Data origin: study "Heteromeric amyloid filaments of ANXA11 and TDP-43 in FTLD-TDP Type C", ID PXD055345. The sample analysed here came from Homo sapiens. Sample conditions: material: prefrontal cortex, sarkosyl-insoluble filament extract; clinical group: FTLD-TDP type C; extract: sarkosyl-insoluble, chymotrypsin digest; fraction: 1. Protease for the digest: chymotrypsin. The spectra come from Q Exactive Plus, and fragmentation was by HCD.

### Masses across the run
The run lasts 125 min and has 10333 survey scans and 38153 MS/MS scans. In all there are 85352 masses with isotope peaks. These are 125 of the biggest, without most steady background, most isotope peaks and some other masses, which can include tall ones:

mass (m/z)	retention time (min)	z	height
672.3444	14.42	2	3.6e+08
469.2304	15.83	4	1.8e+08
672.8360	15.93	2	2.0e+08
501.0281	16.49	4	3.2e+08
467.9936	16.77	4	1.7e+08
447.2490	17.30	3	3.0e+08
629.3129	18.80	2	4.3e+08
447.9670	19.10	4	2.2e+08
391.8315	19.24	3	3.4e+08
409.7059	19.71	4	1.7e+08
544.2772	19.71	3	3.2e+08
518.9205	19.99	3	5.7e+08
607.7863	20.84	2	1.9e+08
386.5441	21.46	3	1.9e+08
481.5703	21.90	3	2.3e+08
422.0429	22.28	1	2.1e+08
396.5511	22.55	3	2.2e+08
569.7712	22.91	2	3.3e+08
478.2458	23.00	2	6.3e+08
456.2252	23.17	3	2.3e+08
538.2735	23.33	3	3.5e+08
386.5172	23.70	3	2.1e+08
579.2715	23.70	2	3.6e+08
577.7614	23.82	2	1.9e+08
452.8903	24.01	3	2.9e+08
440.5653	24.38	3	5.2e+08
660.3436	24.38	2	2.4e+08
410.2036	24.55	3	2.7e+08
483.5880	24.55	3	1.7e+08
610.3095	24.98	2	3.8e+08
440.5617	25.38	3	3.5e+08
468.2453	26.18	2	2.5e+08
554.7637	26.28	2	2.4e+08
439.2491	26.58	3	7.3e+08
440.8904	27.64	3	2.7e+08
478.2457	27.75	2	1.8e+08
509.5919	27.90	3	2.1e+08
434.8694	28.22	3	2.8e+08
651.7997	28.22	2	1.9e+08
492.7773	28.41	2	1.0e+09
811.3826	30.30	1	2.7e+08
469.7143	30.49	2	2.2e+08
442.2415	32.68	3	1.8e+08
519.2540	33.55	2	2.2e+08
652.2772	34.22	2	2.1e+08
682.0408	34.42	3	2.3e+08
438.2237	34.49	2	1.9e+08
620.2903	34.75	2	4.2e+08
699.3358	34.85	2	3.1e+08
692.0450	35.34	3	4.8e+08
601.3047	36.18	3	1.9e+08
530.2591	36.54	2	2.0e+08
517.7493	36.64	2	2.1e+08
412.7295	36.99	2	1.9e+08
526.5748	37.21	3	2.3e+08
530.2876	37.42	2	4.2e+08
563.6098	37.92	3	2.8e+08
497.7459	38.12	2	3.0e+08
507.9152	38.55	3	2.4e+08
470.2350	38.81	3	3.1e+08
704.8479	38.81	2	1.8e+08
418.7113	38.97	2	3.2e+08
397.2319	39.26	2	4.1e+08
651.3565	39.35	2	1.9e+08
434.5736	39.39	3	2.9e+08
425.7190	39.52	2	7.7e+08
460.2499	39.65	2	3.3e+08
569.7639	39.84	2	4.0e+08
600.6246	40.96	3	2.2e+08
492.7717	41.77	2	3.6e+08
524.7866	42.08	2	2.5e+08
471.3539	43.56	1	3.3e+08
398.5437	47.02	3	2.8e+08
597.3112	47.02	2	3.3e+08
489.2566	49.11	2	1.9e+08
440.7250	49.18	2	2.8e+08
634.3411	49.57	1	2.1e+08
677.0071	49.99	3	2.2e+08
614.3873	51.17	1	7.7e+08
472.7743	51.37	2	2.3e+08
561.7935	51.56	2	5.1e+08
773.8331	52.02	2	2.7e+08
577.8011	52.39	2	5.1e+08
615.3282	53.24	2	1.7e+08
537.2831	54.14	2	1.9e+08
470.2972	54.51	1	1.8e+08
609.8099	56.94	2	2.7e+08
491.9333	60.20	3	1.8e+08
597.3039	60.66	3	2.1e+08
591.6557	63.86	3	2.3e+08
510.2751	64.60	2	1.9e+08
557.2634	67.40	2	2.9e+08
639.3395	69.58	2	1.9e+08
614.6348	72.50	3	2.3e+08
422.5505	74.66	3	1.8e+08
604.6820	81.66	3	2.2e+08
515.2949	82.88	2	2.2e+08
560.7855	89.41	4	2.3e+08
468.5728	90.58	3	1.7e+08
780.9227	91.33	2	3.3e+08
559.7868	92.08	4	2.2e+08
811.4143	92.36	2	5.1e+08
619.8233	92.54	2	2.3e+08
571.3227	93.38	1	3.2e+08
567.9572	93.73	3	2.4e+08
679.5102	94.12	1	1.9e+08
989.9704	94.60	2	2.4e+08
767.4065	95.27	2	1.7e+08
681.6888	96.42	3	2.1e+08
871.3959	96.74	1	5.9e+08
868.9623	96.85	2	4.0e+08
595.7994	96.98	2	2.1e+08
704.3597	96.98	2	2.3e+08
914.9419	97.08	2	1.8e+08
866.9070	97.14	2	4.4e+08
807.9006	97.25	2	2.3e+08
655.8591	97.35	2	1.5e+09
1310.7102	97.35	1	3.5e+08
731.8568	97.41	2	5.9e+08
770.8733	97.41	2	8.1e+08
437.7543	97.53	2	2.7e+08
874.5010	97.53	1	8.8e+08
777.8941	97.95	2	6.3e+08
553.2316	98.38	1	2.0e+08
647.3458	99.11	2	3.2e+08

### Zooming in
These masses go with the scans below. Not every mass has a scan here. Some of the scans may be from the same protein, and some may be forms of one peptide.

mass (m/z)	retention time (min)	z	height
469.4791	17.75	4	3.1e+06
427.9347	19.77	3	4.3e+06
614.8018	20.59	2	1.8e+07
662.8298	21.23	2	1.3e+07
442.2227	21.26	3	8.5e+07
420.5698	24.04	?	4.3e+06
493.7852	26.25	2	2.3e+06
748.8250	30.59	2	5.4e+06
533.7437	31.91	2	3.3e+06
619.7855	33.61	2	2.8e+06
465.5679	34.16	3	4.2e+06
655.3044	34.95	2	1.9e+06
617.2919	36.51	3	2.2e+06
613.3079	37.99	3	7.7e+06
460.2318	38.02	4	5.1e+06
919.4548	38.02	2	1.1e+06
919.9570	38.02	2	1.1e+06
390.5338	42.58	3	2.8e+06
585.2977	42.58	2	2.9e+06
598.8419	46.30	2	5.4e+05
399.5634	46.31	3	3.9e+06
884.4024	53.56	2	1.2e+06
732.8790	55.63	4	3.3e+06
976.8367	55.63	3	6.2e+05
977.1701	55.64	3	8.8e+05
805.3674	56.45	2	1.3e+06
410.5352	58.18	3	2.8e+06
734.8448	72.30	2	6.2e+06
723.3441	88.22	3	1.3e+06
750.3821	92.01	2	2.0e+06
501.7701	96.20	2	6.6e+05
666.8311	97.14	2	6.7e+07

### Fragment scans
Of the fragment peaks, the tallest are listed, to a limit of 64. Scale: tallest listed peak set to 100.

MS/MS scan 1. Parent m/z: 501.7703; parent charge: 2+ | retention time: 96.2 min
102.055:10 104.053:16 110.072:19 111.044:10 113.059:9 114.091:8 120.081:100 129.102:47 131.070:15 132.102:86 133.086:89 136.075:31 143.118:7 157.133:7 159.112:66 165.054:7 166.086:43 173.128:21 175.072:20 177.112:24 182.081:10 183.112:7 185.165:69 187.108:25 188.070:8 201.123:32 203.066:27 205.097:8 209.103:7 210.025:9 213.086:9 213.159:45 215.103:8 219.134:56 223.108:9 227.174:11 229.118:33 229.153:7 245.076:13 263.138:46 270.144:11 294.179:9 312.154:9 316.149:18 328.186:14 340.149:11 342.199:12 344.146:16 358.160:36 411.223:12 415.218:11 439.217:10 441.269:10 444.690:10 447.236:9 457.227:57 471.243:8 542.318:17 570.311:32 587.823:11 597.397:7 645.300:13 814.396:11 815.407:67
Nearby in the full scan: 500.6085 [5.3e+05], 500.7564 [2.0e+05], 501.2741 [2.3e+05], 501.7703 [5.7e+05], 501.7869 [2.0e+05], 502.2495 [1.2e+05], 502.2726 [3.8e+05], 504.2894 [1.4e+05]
Interpretation: LVEDLVDSL
Conf.: confident
Peak identities:
132.102: y1
219.134: y2
213.159: b2
342.199: b3
457.227: b4
570.311: b5
114.091: y1-H2O
201.123: y2-H2O
316.149: y3-H2O
415.218: y4-H2O
439.217: b4-H2O
185.165: a2
542.318: a5
328.186: internal DLV
340.149: internal EDL-H2O
344.146: internal VED
358.160: internal EDL
102.055: imm. E

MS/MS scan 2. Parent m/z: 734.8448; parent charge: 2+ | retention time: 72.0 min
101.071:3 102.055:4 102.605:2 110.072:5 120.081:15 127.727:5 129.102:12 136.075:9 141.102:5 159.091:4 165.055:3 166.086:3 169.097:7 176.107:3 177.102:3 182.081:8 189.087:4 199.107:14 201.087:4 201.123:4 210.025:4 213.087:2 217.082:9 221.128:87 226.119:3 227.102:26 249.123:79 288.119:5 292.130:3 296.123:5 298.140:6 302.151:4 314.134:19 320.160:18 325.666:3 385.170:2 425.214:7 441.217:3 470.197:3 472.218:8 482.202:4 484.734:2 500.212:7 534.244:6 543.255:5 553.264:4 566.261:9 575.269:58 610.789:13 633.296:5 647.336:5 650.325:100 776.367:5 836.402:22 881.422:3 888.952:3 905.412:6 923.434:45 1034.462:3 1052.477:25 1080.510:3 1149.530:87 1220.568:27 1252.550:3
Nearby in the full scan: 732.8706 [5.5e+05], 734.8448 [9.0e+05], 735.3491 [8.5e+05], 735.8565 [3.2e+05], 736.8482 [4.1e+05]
Interpretation: TFAPESWPQRSY
Conf.: confident
Peak identities:
182.081: y1
425.214: y3
650.325: y5
836.402: y6
923.434: y7
1052.477: y8
1149.530: y9
575.269: y9^2+
1220.568: y10
610.789: y10^2+
249.123: b2
320.160: b3
1034.462: y8-H2O
566.261: y9-H2O^2+
302.151: b3-H2O
221.128: a2
141.102: internal AP-CO
169.097: internal AP
189.087: internal ES-CO
199.107: internal PE-CO
217.082: internal ES
226.119: internal PQ
227.102: internal PE
296.123: internal PES-H2O
298.140: internal APE
314.134: internal PES
385.170: internal APES
500.212: internal PESW
101.071: imm. Q
102.055: imm. E
120.081: imm. F
136.075: imm. Y
159.091: imm. W

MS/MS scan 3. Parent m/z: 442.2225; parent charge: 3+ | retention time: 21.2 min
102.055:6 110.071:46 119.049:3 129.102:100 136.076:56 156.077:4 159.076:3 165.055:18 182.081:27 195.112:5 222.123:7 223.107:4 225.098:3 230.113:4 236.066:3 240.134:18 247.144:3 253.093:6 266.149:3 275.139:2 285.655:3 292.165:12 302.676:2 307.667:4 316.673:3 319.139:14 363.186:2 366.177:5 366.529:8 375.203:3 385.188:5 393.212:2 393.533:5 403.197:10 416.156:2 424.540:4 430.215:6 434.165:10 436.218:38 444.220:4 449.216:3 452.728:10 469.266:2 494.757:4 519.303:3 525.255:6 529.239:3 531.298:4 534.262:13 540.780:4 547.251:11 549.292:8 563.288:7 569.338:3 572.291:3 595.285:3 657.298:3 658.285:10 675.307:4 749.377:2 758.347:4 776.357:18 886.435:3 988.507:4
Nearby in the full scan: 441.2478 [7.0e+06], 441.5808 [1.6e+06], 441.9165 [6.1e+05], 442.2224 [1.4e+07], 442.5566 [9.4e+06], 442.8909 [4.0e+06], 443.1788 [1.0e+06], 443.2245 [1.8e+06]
Interpretation: EKYKTQIDHY
Conf.: confident
Peak identities:
182.081: y1
319.139: y2
434.165: y3
547.251: y4
675.307: y5
776.357: y6
452.728: y7^2+
534.262: y8^2+
572.291: b9^2+
416.156: y3-H2O
529.239: y4-H2O
657.298: y5-H2O
658.285: y5-NH3
758.347: y6-H2O
886.435: y7-H2O
444.220: y7-NH3^2+
525.255: y8-H2O^2+
240.134: b2-H2O
403.197: b3-H2O
266.149: b4-H2O^2+
316.673: b5-H2O^2+
988.507: b8-H2O
494.757: b8-H2O^2+
563.288: b9-H2O^2+
102.055: a1
393.212: a3
436.218: parent-H2O^3+
225.098: internal DH-CO
230.113: internal TQ
253.093: internal DH
292.165: internal KY
366.177: internal IDH
110.071: imm. H
136.076: imm. Y

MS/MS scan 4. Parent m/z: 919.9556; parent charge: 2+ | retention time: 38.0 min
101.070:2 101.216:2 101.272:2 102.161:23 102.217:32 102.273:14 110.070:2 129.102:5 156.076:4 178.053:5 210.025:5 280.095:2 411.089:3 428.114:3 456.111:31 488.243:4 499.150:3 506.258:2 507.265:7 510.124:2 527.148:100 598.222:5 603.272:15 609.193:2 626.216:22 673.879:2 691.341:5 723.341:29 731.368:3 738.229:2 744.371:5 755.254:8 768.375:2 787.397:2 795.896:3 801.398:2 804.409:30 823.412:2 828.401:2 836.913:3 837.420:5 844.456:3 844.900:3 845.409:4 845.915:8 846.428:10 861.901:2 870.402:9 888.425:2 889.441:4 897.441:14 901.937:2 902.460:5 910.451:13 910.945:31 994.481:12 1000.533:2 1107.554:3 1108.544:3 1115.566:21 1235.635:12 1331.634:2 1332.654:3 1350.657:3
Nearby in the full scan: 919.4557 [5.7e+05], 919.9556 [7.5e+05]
Interpretation: TETRDKGIVDSERNAF with an M+1 precursor
Conf.: confident
Peak identities:
507.265: y4
723.341: y6
1107.554: y10
1235.635: y11
1350.657: y12
804.409: y14^2+
488.243: b4
603.272: b5
731.368: b6
1000.533: b9
1115.566: b10
1331.634: b12
744.371: b13^2+
801.398: b14^2+
836.913: b15^2+
1332.654: y12-H2O
795.896: y14-NH3^2+
828.401: b15-NH3^2+
910.451: parent-H2O^2+
910.945: parent-NH3^2+
837.420: b15^2+ 13C

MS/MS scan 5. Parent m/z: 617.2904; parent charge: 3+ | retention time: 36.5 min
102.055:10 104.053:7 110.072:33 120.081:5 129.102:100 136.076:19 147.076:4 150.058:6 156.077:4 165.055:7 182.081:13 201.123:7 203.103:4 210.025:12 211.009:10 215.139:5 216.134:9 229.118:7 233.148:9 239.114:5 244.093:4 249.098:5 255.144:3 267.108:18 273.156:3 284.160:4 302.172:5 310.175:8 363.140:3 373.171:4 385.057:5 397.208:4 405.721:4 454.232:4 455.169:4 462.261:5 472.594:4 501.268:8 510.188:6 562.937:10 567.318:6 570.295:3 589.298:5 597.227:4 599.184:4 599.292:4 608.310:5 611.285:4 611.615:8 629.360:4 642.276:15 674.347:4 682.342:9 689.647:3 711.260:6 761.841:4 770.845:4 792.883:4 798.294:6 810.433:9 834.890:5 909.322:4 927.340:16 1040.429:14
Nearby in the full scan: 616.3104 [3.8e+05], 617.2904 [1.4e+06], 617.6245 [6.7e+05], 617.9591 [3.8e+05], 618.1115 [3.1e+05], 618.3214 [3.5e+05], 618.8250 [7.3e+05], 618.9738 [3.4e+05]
Interpretation: HENESGGSEIKDIGSKY
Conf.: confident
Peak identities:
182.081: y1
310.175: y2
397.208: y3
454.232: y4
567.318: y5
284.160: y5^2+
682.342: y6
810.433: y7
405.721: y7^2+
462.261: y8^2+
570.295: y10^2+
267.108: b2
510.188: b4
597.227: b5
711.260: b7
798.294: b8
927.340: b9
1040.429: b10
642.276: b12^2+
770.845: b15^2+
834.890: b16^2+
147.076: y2-NH3^2+
249.098: b2-H2O
363.140: b3-H2O
909.322: b9-H2O
455.169: b9-H2O^2+
761.841: b15-H2O^2+
239.114: a2
611.285: parent-H2O^3+
611.615: parent-NH3^3+
201.123: internal DI-CO
216.134: internal SK
229.118: internal DI
244.093: internal EN
255.144: internal GSK-H2O
273.156: internal GSK
373.171: internal DIGS
102.055: imm. E
110.072: imm. H
136.076: imm. Y

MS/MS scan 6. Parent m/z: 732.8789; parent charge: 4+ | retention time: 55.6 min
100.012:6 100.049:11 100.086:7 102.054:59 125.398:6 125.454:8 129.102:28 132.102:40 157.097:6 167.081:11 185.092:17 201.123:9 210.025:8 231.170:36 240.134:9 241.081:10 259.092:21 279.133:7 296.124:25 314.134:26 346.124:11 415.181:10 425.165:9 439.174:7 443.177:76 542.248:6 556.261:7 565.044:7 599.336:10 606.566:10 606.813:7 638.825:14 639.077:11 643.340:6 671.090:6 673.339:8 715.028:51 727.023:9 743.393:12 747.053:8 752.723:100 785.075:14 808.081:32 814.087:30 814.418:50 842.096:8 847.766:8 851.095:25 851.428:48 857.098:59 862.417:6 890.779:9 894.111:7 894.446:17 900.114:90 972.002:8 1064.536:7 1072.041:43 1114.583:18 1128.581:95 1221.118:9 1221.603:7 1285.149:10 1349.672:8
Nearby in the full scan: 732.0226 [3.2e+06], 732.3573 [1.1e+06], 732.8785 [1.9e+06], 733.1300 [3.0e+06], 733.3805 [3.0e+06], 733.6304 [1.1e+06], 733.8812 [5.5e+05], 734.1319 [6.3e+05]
Interpretation: KELGERQVEKSTSAQRDAELPSEEVL
Conf.: fairly confident
Peak identities:
132.102: y1
231.170: y2
673.339: y6
599.336: b10^2+
972.002: b17^2+
1072.041: b19^2+
715.028: b19^3+
1128.581: b20^2+
752.723: b20^3+
785.075: b21^3+
814.087: b22^3+
1285.149: b23^2+
857.098: b23^3+
1349.672: b24^2+
900.114: b24^3+
240.134: b2-H2O
157.097: internal PS-CO
167.081: internal PS-H2O
185.092: internal PS
241.081: internal EE-H2O
259.092: internal EE
296.124: internal PSE-H2O
314.134: internal PSE
346.124: internal SEE
443.177: internal PSEE
542.248: internal PSEEV
102.054: imm. E
814.418: b22^3+ 13C

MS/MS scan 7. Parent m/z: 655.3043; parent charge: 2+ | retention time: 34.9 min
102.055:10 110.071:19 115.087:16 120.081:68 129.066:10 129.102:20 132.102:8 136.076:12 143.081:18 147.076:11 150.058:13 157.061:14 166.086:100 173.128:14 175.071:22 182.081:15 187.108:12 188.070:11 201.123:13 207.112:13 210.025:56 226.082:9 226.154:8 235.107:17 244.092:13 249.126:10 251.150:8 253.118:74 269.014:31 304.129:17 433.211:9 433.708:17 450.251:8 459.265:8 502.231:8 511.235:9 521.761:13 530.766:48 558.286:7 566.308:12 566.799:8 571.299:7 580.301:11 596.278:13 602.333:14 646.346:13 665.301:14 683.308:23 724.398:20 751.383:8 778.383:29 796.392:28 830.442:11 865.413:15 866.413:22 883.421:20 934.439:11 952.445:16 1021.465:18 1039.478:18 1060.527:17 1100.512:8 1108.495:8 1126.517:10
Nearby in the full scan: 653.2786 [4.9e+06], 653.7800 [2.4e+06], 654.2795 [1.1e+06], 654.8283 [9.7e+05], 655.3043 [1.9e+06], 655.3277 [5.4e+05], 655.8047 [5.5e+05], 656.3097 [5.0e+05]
Interpretation: AATQSHSISSSSF
Conf.: confident
Peak identities:
166.086: y1
253.118: y2
143.081: b2
596.278: b6
683.308: b7
796.392: b8
883.421: b9
235.107: y2-H2O
665.301: b7-H2O
778.383: b8-H2O
865.413: b9-H2O
433.211: b9-H2O^2+
952.445: b10-H2O
1039.478: b11-H2O
1126.517: b12-H2O
115.087: a2
147.076: internal SS-CO
157.061: internal SS-H2O
173.128: internal SI-CO
175.071: internal SS
201.123: internal SI
110.071: imm. H
120.081: imm. F

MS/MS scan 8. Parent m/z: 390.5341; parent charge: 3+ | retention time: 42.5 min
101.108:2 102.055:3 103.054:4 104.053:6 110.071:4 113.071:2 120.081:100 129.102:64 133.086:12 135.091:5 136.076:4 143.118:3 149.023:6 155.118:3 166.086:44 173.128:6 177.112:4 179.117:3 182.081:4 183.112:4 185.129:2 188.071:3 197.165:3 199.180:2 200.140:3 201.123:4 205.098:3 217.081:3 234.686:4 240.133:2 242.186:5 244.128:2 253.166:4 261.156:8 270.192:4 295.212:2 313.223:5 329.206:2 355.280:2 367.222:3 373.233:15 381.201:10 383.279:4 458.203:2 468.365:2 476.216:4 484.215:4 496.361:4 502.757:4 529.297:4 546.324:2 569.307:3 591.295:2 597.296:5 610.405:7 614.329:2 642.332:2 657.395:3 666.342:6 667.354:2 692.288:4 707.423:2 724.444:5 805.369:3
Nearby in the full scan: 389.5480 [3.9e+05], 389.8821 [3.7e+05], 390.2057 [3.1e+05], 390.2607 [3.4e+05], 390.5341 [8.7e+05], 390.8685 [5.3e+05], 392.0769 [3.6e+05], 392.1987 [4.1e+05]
Interpretation: KAISEKMTDF
Conf.: confident
Peak identities:
166.086: y1
200.140: b2
313.223: b3
529.297: b5
657.395: b6
502.757: b9^2+
183.112: b2-NH3
295.212: b3-H2O
101.108: a1
476.216: internal SEKM
102.055: imm. E
104.053: imm. M
120.081: imm. F

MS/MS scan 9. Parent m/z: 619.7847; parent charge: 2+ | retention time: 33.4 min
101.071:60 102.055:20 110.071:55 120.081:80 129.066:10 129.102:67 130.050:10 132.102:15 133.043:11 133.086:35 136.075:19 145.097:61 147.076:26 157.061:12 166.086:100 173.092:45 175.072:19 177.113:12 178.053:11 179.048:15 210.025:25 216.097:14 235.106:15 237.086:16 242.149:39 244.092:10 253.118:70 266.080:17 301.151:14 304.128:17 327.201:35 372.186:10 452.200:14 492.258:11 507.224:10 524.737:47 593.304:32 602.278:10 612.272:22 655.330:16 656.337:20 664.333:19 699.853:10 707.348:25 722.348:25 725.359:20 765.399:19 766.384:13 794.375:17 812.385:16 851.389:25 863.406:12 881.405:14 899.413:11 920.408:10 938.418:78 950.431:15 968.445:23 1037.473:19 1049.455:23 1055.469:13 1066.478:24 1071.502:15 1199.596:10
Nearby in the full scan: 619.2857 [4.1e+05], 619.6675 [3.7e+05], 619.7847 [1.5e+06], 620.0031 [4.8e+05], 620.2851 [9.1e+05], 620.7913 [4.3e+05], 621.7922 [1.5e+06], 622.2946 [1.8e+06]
Compared with scan 7, the neutral mass is about 71.04 Da lighter. The peaks in common include scan 7's y1 and y2. Shifted by that mass: that scan's b7 to 612.272 (b6 here), b8 to 725.359 (b7 here), b9 to 812.385 (b8 here).
Interpretation: ATQSHSISSSSF
Conf.: confident
Peak identities:
166.086: y1
253.118: y2
851.389: y8
938.418: y9
1066.478: y10
173.092: b2
301.151: b3
612.272: b6
725.359: b7
812.385: b8
899.413: b9
235.106: y2-H2O
920.408: y9-H2O
1049.455: y10-NH3
524.737: y10-H2O^2+
707.348: b7-H2O
794.375: b8-H2O
881.405: b9-H2O
968.445: b10-H2O
1055.469: b11-H2O
145.097: a2
147.076: internal SS-CO
157.061: internal SS-H2O
175.072: internal SS
216.097: internal QS
101.071: imm. Q
110.071: imm. H
120.081: imm. F

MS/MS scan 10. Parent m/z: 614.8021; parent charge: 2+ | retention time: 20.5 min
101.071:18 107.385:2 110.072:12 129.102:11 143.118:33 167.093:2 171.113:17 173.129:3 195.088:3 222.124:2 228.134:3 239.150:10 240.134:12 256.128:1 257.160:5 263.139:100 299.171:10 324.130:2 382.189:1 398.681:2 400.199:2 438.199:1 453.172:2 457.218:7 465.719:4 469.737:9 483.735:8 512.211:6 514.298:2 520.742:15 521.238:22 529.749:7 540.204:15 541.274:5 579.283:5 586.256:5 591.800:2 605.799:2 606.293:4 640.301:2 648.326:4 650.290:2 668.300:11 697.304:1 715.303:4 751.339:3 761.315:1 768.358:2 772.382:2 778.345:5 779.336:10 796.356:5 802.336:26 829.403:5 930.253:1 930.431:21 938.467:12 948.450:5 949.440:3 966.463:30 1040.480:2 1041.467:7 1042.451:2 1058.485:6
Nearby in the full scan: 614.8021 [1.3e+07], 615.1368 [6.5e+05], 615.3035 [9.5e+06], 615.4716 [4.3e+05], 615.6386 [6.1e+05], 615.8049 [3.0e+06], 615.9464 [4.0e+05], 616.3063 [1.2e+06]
Interpretation: AVQKSEEGHPF
Conf.: confident
Peak identities:
263.139: y2
400.199: y3
457.218: y4
586.256: y5
715.303: y6
802.336: y7
930.431: y8
465.719: y8^2+
1058.485: y9
529.749: y9^2+
579.283: y10^2+
171.113: b2
299.171: b3
514.298: b5
772.382: b7
829.403: b8
966.463: b9
483.735: b9^2+
382.189: y3-H2O
1040.480: y9-H2O
1041.467: y9-NH3
520.742: y9-H2O^2+
521.238: y9-NH3^2+
948.450: b9-H2O
949.440: b9-NH3
143.118: a2
938.467: a9
605.799: parent-H2O^2+
606.293: parent-NH3^2+
167.093: internal GH-CO
195.088: internal GH
228.134: internal VQ
257.160: internal QK
324.130: internal EGH
453.172: internal EEGH
101.071: imm. Q
110.072: imm. H

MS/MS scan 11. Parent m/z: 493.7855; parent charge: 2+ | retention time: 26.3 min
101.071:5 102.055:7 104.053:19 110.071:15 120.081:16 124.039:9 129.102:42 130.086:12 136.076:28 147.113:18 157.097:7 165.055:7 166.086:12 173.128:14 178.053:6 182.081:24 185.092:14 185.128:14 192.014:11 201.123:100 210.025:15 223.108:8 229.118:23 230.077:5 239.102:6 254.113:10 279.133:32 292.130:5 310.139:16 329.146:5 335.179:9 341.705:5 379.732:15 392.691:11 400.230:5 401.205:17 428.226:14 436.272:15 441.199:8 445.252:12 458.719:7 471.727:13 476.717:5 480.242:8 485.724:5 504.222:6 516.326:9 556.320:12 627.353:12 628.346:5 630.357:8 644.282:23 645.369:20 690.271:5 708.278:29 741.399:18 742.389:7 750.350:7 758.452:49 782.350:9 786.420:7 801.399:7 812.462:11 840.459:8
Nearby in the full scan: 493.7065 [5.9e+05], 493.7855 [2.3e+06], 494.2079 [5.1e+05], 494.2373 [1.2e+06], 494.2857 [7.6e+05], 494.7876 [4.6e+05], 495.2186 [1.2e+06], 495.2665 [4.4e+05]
Interpretation: DILERNVK
Conf.: confident
Peak identities:
147.113: y1
516.326: y4
645.369: y5
758.452: y6
379.732: y6^2+
436.272: y7^2+
229.118: b2
627.353: b5
741.399: b6
840.459: b7
129.102: y1-H2O
130.086: y1-NH3
628.346: y5-NH3
201.123: a2
812.462: a7
102.055: imm. E

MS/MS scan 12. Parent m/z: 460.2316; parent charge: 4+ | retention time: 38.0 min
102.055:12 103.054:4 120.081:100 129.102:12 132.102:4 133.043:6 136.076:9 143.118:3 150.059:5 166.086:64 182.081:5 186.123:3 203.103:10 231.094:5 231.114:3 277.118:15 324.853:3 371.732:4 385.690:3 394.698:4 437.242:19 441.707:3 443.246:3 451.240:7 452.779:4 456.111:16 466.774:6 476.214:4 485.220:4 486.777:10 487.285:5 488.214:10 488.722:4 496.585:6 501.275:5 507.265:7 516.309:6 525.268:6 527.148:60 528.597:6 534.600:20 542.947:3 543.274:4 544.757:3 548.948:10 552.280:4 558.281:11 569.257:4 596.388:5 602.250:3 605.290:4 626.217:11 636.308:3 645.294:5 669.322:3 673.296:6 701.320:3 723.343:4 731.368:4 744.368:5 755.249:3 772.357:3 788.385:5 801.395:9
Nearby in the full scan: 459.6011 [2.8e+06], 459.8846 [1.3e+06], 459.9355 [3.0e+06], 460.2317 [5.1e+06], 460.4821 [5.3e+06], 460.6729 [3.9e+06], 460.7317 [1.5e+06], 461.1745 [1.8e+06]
Interpretation: TETRDKGIVDSERNAF
Conf.: confident
Peak identities:
166.086: y1
507.265: y4
636.308: y5
723.343: y6
231.094: b2
731.368: b6
788.385: b7
394.698: b7^2+
451.240: b8^2+
558.281: b10^2+
744.368: b13^2+
496.585: b13^3+
801.395: b14^2+
534.600: b14^3+
385.690: b7-H2O^2+
203.103: a2
186.123: internal KG
501.275: internal TRDK
102.055: imm. E
120.081: imm. F

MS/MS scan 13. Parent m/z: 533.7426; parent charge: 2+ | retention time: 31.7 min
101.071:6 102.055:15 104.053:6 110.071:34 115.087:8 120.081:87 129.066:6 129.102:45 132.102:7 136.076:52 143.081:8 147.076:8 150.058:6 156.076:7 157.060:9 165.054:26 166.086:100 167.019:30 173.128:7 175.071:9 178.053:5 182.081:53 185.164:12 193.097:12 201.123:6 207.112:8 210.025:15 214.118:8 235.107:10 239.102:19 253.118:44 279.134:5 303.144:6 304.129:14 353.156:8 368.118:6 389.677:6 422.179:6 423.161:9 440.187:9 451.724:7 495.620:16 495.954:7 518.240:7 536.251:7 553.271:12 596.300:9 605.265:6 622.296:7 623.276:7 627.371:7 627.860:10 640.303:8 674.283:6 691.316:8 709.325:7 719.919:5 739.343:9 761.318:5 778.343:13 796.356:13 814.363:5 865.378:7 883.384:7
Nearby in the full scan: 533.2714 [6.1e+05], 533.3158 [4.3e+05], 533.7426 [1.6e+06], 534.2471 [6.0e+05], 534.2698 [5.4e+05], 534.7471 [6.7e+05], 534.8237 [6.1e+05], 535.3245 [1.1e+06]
Against scan 9, this peptide measures about 172.08 Da lighter. The peaks in common include that scan's y1 and y2. Moved by the same mass: that scan's b6 to 440.187 (b4 here), b7 to 553.271 (b5 here), b8 to 640.303 (b6 here).
Interpretation: QSHSISSSSF
Conf.: confident
Peak identities:
166.086: y1
253.118: y2
353.156: b3
440.187: b4
553.271: b5
640.303: b6
814.363: b8
235.107: y2-H2O
422.179: b4-H2O
423.161: b4-NH3
622.296: b6-H2O
623.276: b6-NH3
709.325: b7-H2O
796.356: b8-H2O
883.384: b9-H2O
101.071: a1
147.076: internal SS-CO
157.060: internal SS-H2O
173.128: internal SI-CO
175.071: internal SS
201.123: internal SI
110.071: imm. H
120.081: imm. F

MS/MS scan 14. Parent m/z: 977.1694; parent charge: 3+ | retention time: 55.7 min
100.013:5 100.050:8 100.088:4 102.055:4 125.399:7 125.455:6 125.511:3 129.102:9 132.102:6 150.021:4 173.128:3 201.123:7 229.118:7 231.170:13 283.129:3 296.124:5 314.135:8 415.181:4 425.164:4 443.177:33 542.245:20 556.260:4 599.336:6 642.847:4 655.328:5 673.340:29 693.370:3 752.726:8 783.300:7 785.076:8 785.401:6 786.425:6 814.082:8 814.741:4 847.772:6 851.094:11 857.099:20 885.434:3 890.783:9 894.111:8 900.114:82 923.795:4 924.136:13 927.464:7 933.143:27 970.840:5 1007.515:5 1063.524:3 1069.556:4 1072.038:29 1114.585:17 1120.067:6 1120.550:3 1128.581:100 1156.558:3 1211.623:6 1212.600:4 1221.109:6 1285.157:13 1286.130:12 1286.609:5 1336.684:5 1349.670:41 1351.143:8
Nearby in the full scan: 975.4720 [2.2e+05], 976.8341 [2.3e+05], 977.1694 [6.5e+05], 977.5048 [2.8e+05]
Interpretation: KELGERQVEKSTSAQRDAELPSEEVL with an M+1 precursor
Conf.: fairly confident
Peak identities:
132.102: y1
231.170: y2
673.340: y6
786.425: y7
1069.556: b9
599.336: b10^2+
642.847: b11^2+
693.370: b12^2+
1007.515: b18^2+
1072.038: b19^2+
1128.581: b20^2+
1285.157: b23^2+
1349.670: b24^2+
655.328: y6-H2O
1063.524: b19-NH3^2+
1120.067: b20-NH3^2+
1211.623: b22-H2O^2+
970.840: parent-H2O^3+
296.124: internal PSE-H2O
314.135: internal PSE
443.177: internal PSEE
542.245: internal PSEEV
102.055: imm. E

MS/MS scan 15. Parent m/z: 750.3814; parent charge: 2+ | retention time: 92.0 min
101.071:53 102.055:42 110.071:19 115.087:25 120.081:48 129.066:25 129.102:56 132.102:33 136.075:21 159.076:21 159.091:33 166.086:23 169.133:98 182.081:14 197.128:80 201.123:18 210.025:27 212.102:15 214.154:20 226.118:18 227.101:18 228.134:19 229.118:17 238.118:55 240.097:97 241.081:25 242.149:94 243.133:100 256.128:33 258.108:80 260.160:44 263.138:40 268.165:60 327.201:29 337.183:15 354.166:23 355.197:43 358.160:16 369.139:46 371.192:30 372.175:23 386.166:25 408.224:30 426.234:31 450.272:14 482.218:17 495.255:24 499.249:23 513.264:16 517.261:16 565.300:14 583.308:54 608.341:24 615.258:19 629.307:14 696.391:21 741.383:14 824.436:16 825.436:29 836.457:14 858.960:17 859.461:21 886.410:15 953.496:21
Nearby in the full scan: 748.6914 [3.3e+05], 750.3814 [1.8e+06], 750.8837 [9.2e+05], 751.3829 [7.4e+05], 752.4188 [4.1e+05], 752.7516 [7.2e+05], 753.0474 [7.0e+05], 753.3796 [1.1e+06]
Interpretation: GTPVASLDLEQEQL
Conf.: confident
Peak identities:
132.102: y1
260.160: y2
517.261: y4
159.076: b2
256.128: b3
355.197: b4
426.234: b5
513.264: b6
741.383: b8
242.149: y2-H2O
243.133: y2-NH3
371.192: y3-H2O
372.175: y3-NH3
499.249: y4-H2O
238.118: b3-H2O
337.183: b4-H2O
408.224: b5-H2O
495.255: b6-H2O
608.341: b7-H2O
836.457: b9-H2O
228.134: a3
327.201: a4
268.165: internal PVA
358.160: internal DLE
386.166: internal QEQ
583.308: internal PVASLD
101.071: imm. Q
102.055: imm. E

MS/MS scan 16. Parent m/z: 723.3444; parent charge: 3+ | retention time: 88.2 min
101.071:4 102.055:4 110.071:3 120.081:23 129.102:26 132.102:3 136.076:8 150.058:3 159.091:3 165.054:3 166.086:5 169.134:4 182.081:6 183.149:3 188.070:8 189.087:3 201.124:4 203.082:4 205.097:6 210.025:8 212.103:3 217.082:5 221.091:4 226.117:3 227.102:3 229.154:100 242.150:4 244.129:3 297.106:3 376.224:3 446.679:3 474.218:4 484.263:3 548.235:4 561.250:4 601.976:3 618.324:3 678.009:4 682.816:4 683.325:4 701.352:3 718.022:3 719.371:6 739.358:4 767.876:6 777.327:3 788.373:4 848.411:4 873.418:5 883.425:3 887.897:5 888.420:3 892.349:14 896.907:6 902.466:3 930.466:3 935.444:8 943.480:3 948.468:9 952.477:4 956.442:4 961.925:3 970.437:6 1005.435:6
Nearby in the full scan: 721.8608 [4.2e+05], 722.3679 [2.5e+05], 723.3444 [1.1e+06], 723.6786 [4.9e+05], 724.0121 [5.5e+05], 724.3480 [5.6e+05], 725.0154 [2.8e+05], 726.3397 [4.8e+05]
Interpretation: TDKESSEDISETNDKLFPL
Conf.: confident
Peak identities:
132.102: y1
229.154: y2
376.224: y3
217.082: b2
474.218: b4
561.250: b5
777.327: b7
892.349: b8
446.679: b8^2+
1005.435: b9
896.907: b16^2+
970.437: b17^2+
887.897: b16-H2O^2+
961.925: b17-NH3^2+
189.087: a2
201.124: internal IS
244.129: internal DK
102.055: imm. E
120.081: imm. F

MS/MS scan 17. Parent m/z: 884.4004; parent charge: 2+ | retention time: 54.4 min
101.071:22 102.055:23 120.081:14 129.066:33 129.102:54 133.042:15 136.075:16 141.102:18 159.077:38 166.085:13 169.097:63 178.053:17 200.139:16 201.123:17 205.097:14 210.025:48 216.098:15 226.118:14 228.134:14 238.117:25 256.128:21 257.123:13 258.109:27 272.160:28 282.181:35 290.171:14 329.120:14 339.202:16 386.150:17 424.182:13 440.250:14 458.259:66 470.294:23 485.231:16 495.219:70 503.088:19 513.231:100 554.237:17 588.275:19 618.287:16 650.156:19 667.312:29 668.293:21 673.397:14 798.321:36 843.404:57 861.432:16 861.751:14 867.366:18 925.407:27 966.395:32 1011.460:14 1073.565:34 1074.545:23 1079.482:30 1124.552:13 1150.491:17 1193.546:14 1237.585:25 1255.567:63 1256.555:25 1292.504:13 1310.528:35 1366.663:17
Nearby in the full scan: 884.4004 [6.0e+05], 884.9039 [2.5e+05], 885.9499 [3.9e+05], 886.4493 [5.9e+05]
Interpretation: GAEPSAPGGGGSPGAC(cam)PALGT
Conf.: fairly confident
Peak identities:
290.171: y3
458.259: y5
618.287: y6
843.404: y9
1255.567: y15
129.066: b2
258.109: b3
513.231: b6
667.312: b8
925.407: b12
1079.482: b14
1150.491: b15
1310.528: b16
102.055: y1-H2O
159.077: y2-H2O
272.160: y3-H2O
440.250: y5-H2O
1237.585: y15-H2O
424.182: b5-H2O
495.219: b6-H2O
101.071: a2
141.102: internal AP-CO
169.097: internal AP
226.118: internal APG
238.117: internal PSA-H2O
256.128: internal PSA
282.181: internal PAL
339.202: internal PALG
386.150: internal PGAC(cam)
554.237: internal PGAC(cam)PA
133.042: imm. C(cam)

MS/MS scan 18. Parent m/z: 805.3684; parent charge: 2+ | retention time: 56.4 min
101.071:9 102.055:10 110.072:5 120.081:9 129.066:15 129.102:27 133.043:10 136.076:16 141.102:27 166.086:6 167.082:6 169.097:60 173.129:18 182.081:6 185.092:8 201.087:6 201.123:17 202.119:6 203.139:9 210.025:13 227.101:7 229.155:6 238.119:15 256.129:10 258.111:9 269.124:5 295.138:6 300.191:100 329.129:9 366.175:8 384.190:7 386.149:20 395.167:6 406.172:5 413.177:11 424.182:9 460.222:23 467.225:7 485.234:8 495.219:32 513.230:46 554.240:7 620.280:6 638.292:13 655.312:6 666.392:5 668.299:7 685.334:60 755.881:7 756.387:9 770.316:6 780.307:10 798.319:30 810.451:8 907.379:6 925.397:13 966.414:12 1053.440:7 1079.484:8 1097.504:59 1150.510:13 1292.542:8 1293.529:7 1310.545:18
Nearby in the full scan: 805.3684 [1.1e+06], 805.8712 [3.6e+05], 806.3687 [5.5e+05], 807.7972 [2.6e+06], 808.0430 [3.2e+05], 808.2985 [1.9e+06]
Against scan 17, this peptide measures about 158.06 Da lighter. Shared peaks include that scan's b2, b3, b6, b12, b14, b15 and b16. Moved by the same mass: that scan's y5 to 300.191 (y3 here), y6 to 460.222 (y4 here), y9 to 685.334 (y7 here), y15 to 1097.504 (y13 here).
Interpretation: GAEPSAPGGGGSPGAC(cam)PAL
Conf.: fairly confident
Peak identities:
203.139: y2
300.191: y3
460.222: y4
685.334: y7
1097.504: y13
129.066: b2
258.111: b3
513.230: b6
925.397: b12
1079.484: b14
1150.510: b15
1310.545: b16
424.182: b5-H2O
495.219: b6-H2O
1292.542: b16-H2O
101.071: a2
485.234: a6
141.102: internal AP-CO
167.082: internal PS-H2O
169.097: internal AP
185.092: internal PS
201.087: internal AE
227.101: internal EP
238.119: internal PSA-H2O
256.129: internal PSA
269.124: internal PGGG
329.129: internal AC(cam)P
386.149: internal PGAC(cam)
413.177: internal PGGGGS
467.225: internal PSAPGG
554.240: internal PGAC(cam)PA
102.055: imm. E
133.043: imm. C(cam)

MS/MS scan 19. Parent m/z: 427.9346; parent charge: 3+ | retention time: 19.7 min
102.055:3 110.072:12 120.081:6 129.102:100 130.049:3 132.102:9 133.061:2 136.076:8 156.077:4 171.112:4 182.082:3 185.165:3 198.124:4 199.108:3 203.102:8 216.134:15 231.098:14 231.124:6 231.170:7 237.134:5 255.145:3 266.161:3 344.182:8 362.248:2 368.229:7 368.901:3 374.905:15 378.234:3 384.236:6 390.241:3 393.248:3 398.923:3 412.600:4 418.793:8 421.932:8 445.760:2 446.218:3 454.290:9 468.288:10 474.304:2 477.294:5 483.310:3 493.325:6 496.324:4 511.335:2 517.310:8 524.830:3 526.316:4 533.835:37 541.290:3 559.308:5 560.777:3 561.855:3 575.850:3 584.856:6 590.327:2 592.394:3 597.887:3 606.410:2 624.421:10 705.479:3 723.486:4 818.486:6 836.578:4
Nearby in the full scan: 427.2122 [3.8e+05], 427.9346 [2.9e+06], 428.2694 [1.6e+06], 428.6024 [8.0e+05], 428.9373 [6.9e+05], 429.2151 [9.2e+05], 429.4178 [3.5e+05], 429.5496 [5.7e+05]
Interpretation: SKTELVKKHVL
Conf.: confident
Peak identities:
132.102: y1
231.170: y2
368.229: y3
496.324: y4
624.421: y5
723.486: y6
362.248: y6^2+
836.578: y7
418.793: y7^2+
483.310: y8^2+
533.835: y9^2+
597.887: y10^2+
398.923: y10^3+
216.134: b2
559.308: b5
526.316: b9^2+
575.850: b10^2+
474.304: y8-H2O^2+
524.830: y9-H2O^2+
198.124: b2-H2O
199.108: b2-NH3
517.310: b9-H2O^2+
421.932: parent-H2O^3+
344.182: internal TEL
493.325: internal VKKH
102.055: imm. E
110.072: imm. H

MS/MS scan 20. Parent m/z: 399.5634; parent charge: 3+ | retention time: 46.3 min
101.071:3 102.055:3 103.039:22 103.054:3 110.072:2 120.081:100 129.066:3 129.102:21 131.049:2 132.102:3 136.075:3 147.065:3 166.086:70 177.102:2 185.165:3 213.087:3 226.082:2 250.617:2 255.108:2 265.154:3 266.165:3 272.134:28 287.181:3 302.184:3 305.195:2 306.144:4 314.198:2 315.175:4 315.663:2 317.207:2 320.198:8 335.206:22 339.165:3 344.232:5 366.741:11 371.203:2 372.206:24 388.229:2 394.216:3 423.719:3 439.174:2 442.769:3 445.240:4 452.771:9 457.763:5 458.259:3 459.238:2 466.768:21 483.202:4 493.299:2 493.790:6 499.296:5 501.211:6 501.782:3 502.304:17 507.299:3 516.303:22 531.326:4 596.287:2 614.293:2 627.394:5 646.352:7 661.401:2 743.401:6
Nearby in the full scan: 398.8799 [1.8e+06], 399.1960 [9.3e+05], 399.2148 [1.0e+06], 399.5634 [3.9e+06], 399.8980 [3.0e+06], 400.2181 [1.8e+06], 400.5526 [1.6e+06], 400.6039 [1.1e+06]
Interpretation: RDVKKTGFVF
Conf.: confident
Peak identities:
166.086: y1
265.154: y2
272.134: b2
371.203: b3
499.296: b4
627.394: b5
314.198: b5^2+
466.768: b8^2+
516.303: b9^2+
255.108: b2-NH3
177.102: b3-H2O^2+
305.195: b5-H2O^2+
457.763: b8-H2O^2+
458.259: b8-NH3^2+
507.299: b9-H2O^2+
306.144: internal TGF
120.081: imm. F

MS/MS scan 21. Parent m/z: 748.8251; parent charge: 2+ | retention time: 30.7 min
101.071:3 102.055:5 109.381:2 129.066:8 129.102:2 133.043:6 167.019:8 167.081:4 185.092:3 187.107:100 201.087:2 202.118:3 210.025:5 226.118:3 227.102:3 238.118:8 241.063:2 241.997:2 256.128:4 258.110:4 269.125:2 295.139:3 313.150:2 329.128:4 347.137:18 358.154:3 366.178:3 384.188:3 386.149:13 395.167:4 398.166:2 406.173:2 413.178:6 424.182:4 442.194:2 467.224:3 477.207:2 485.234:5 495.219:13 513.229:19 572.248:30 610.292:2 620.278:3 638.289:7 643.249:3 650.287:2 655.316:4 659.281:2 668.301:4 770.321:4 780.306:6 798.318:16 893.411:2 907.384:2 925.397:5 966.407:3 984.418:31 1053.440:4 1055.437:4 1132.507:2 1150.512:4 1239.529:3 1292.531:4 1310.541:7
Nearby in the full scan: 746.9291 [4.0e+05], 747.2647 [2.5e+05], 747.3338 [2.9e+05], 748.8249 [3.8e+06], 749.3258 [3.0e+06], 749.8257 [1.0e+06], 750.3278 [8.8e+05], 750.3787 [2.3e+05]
Relative to scan 18, the neutral mass is about 113.09 Da lighter. The peaks in common include scan 18's b2, b3, b6, b12, b15 and b16. Moved by the same mass: scan 18's y3 to 187.107 (y2 here), y4 to 347.137 (y3 here), y7 to 572.248 (y6 here), y13 to 984.418 (y12 here).
Interpretation: GAEPSAPGGGGSPGAC(cam)PA
Conf.: confident
Peak identities:
187.107: y2
347.137: y3
572.248: y6
659.281: y7
984.418: y12
1239.529: y15
129.066: b2
258.110: b3
442.194: b5
513.229: b6
925.397: b12
1150.512: b15
1310.541: b16
329.128: y3-H2O
966.407: y12-H2O
424.182: b5-H2O
495.219: b6-H2O
907.384: b12-H2O
1132.507: b15-H2O
1292.531: b16-H2O
101.071: a2
485.234: a6
167.081: internal PS-H2O
185.092: internal PS
201.087: internal AE
226.118: internal APG
227.102: internal EP
238.118: internal PSA-H2O
256.128: internal PSA
269.125: internal PGGG
313.150: internal SAPG
386.149: internal PGAC(cam)
413.178: internal PGGGGS
467.224: internal PSAPGG
102.055: imm. E
133.043: imm. C(cam)

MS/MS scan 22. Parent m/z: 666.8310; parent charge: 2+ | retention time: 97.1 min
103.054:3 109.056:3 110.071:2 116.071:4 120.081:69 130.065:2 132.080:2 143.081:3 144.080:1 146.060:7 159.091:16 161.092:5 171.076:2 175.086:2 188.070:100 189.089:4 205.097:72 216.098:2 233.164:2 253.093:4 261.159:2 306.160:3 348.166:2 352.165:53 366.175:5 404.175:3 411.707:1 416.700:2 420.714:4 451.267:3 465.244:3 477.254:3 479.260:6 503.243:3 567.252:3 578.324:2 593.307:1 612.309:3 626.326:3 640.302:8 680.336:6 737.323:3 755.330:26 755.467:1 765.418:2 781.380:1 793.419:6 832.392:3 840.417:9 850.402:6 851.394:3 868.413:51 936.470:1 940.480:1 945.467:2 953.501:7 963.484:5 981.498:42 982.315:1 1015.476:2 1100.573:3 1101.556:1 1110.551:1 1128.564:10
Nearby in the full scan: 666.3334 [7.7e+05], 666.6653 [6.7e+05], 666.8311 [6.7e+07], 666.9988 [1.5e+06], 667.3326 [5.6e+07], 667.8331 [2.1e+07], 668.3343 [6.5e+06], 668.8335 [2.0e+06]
Interpretation: STSQVHDLIFW
Conf.: confident
Peak identities:
205.097: y1
352.165: y2
465.244: y3
189.089: b2
404.175: b4
503.243: b5
640.302: b6
755.330: b7
868.413: b8
981.498: b9
1128.564: b10
171.076: b2-H2O
737.323: b7-H2O
850.402: b8-H2O
851.394: b8-NH3
963.484: b9-H2O
1110.551: b10-H2O
161.092: a2
612.309: a6
840.417: a8
953.501: a9
1100.573: a10
216.098: internal SQ
233.164: internal IF-CO
253.093: internal HD
261.159: internal IF
366.175: internal HDL
479.260: internal HDLI
110.071: imm. H
120.081: imm. F
159.091: imm. W

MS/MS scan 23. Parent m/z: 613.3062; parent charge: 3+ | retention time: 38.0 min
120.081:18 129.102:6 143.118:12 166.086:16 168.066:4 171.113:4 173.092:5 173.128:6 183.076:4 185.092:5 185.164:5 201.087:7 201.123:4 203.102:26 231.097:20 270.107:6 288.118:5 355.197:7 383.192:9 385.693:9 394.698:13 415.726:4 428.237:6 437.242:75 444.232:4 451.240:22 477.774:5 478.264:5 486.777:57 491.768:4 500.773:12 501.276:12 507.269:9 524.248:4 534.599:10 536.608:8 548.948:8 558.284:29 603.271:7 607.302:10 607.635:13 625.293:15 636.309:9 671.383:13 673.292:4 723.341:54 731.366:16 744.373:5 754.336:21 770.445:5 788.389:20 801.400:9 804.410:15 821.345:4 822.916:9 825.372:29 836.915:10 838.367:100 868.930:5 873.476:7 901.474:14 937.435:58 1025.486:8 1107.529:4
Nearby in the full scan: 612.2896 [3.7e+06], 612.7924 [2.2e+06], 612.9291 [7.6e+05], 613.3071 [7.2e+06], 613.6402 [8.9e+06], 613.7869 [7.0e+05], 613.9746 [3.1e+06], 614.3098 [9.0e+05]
Same neutral mass as scan 12, in a different charge state and at about the same time. Recurring here: scan 12's b8^2+, b10^2+, b13^2+, b14^2+, y1, y4, y5 and y6.
Interpretation: TETRDKGIVDSERNAF
Conf.: confident
Peak identities:
166.086: y1
507.269: y4
636.309: y5
723.341: y6
838.367: y7
937.435: y8
804.410: y14^2+
536.608: y14^3+
868.930: y15^2+
231.097: b2
603.271: b5
731.366: b6
788.389: b7
394.698: b7^2+
901.474: b8
451.240: b8^2+
500.773: b9^2+
558.284: b10^2+
744.373: b13^2+
801.400: b14^2+
836.915: b15^2+
821.345: y7-NH3
385.693: b7-H2O^2+
491.768: b9-H2O^2+
203.102: a2
873.476: a8
607.302: parent-H2O^3+
607.635: parent-NH3^3+
143.118: internal GI-CO
171.113: internal GI
501.276: internal TRDK
120.081: imm. F

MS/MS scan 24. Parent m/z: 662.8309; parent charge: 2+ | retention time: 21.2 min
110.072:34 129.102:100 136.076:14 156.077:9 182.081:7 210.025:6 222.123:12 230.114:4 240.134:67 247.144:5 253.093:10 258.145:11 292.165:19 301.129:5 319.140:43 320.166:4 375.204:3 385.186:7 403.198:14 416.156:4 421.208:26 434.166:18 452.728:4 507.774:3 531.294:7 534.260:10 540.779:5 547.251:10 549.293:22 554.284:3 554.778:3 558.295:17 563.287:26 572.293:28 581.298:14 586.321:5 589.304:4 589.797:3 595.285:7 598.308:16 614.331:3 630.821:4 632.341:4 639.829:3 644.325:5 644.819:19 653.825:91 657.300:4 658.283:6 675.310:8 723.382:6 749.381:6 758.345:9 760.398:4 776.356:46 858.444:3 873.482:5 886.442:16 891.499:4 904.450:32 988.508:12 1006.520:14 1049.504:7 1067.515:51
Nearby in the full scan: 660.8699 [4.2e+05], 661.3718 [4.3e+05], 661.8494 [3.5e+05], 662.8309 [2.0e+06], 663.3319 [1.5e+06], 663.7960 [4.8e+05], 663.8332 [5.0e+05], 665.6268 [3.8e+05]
Same neutral mass as scan 3, at another charge and at about the same time. Recurring here: scan 3's y1, y2, y3, y4, y5, y6, y7^2+ and y8^2+.
Interpretation: EKYKTQIDHY
Conf.: confident
Peak identities:
182.081: y1
319.140: y2
434.166: y3
547.251: y4
675.310: y5
776.356: y6
904.450: y7
452.728: y7^2+
1067.515: y8
534.260: y8^2+
598.308: y9^2+
258.145: b2
421.208: b3
891.499: b7
1006.520: b8
572.293: b9^2+
301.129: y2-H2O
416.156: y3-H2O
657.300: y5-H2O
658.283: y5-NH3
758.345: y6-H2O
886.442: y7-H2O
1049.504: y8-H2O
589.304: y9-H2O^2+
589.797: y9-NH3^2+
240.134: b2-H2O
403.198: b3-H2O
531.294: b4-H2O
632.341: b5-H2O
760.398: b6-H2O
873.482: b7-H2O
988.508: b8-H2O
563.287: b9-H2O^2+
653.825: parent-H2O^2+
230.114: internal TQ
253.093: internal DH
292.165: internal KY
110.072: imm. H
136.076: imm. Y

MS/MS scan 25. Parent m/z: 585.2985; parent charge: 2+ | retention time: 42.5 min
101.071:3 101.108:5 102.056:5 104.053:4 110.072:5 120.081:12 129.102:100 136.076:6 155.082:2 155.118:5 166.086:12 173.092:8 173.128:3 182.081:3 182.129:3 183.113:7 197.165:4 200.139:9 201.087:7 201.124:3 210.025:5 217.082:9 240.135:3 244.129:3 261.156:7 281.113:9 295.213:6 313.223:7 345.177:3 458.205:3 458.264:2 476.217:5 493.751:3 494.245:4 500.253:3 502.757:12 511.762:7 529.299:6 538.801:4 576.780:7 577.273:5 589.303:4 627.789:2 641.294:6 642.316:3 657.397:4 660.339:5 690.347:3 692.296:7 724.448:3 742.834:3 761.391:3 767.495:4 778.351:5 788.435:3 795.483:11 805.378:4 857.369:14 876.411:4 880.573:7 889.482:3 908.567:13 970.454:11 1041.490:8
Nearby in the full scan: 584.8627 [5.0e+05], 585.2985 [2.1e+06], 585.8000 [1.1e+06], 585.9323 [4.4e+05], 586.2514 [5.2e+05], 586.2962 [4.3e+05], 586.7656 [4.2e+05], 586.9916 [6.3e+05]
Same neutral mass as scan 8, in a different charge state and at about the same time. Recurring here: scan 8's b2, b3, b5, b6, b9^2+ and y1.
Interpretation: KAISEKMTDF
Conf.: confident
Peak identities:
166.086: y1
281.113: y2
641.294: y5
857.369: y7
970.454: y8
1041.490: y9
200.139: b2
313.223: b3
529.299: b5
657.397: b6
788.435: b7
889.482: b8
502.757: b9^2+
182.129: b2-H2O
183.113: b2-NH3
295.213: b3-H2O
493.751: b9-H2O^2+
494.245: b9-NH3^2+
101.108: a1
576.780: parent-NH3^2+
345.177: internal SEK
458.264: internal ISEK
476.217: internal SEKM
102.056: imm. E
104.053: imm. M
120.081: imm. F

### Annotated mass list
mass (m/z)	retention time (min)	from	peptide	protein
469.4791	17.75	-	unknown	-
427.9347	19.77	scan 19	SKTELVKKHVL	RTN3
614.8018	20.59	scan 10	AVQKSEEGHPF	RTN3
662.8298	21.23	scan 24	EKYKTQIDHY	RTN3
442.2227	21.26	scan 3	EKYKTQIDHY	RTN3
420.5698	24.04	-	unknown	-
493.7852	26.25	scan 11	DILERNVK	RTN3
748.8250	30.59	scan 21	GAEPSAPGGGGSPGAC(cam)PA	RTN3
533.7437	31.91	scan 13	QSHSISSSSF	RTN3
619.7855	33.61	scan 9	ATQSHSISSSSF	RTN3
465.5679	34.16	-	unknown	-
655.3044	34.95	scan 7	AATQSHSISSSSF	RTN3
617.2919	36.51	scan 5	HENESGGSEIKDIGSKY	RTN3
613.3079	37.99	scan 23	TETRDKGIVDSERNAF	RTN3
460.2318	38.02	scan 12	TETRDKGIVDSERNAF	RTN3
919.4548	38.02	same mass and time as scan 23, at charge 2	TETRDKGIVDSERNAF	RTN3
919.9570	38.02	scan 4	TETRDKGIVDSERNAF with an M+1 precursor	RTN3
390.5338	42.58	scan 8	KAISEKMTDF	RTN3
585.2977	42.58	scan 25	KAISEKMTDF	RTN3
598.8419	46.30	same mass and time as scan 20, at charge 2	RDVKKTGFVF	RTN3
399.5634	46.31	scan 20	RDVKKTGFVF	RTN3
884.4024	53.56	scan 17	GAEPSAPGGGGSPGAC(cam)PALGT	RTN3
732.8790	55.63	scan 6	KELGERQVEKSTSAQRDAELPSEEVL	RTN3
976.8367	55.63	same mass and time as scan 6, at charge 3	KELGERQVEKSTSAQRDAELPSEEVL	RTN3
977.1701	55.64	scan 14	KELGERQVEKSTSAQRDAELPSEEVL with an M+1 precursor	RTN3
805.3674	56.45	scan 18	GAEPSAPGGGGSPGAC(cam)PAL	RTN3
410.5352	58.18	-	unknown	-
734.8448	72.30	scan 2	TFAPESWPQRSY	RTN3
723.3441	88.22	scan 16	TDKESSEDISETNDKLFPL	RTN3
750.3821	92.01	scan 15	GTPVASLDLEQEQL	RTN3
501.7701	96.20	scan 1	LVEDLVDSL	RTN3 (or a close relative)
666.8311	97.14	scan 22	STSQVHDLIFW	a variant or close relative of RTN3

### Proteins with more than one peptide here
- Scans 1, 2, 3, 4, 5, 6, 7, 8, 9, 10, 11, 12, 13, 14, 15, 16, 17, 18, 19, 20, 21, 22, 23, 24 and 25: 20 peptides of Reticulon-3 (RTN3, O95197) or of its close relatives.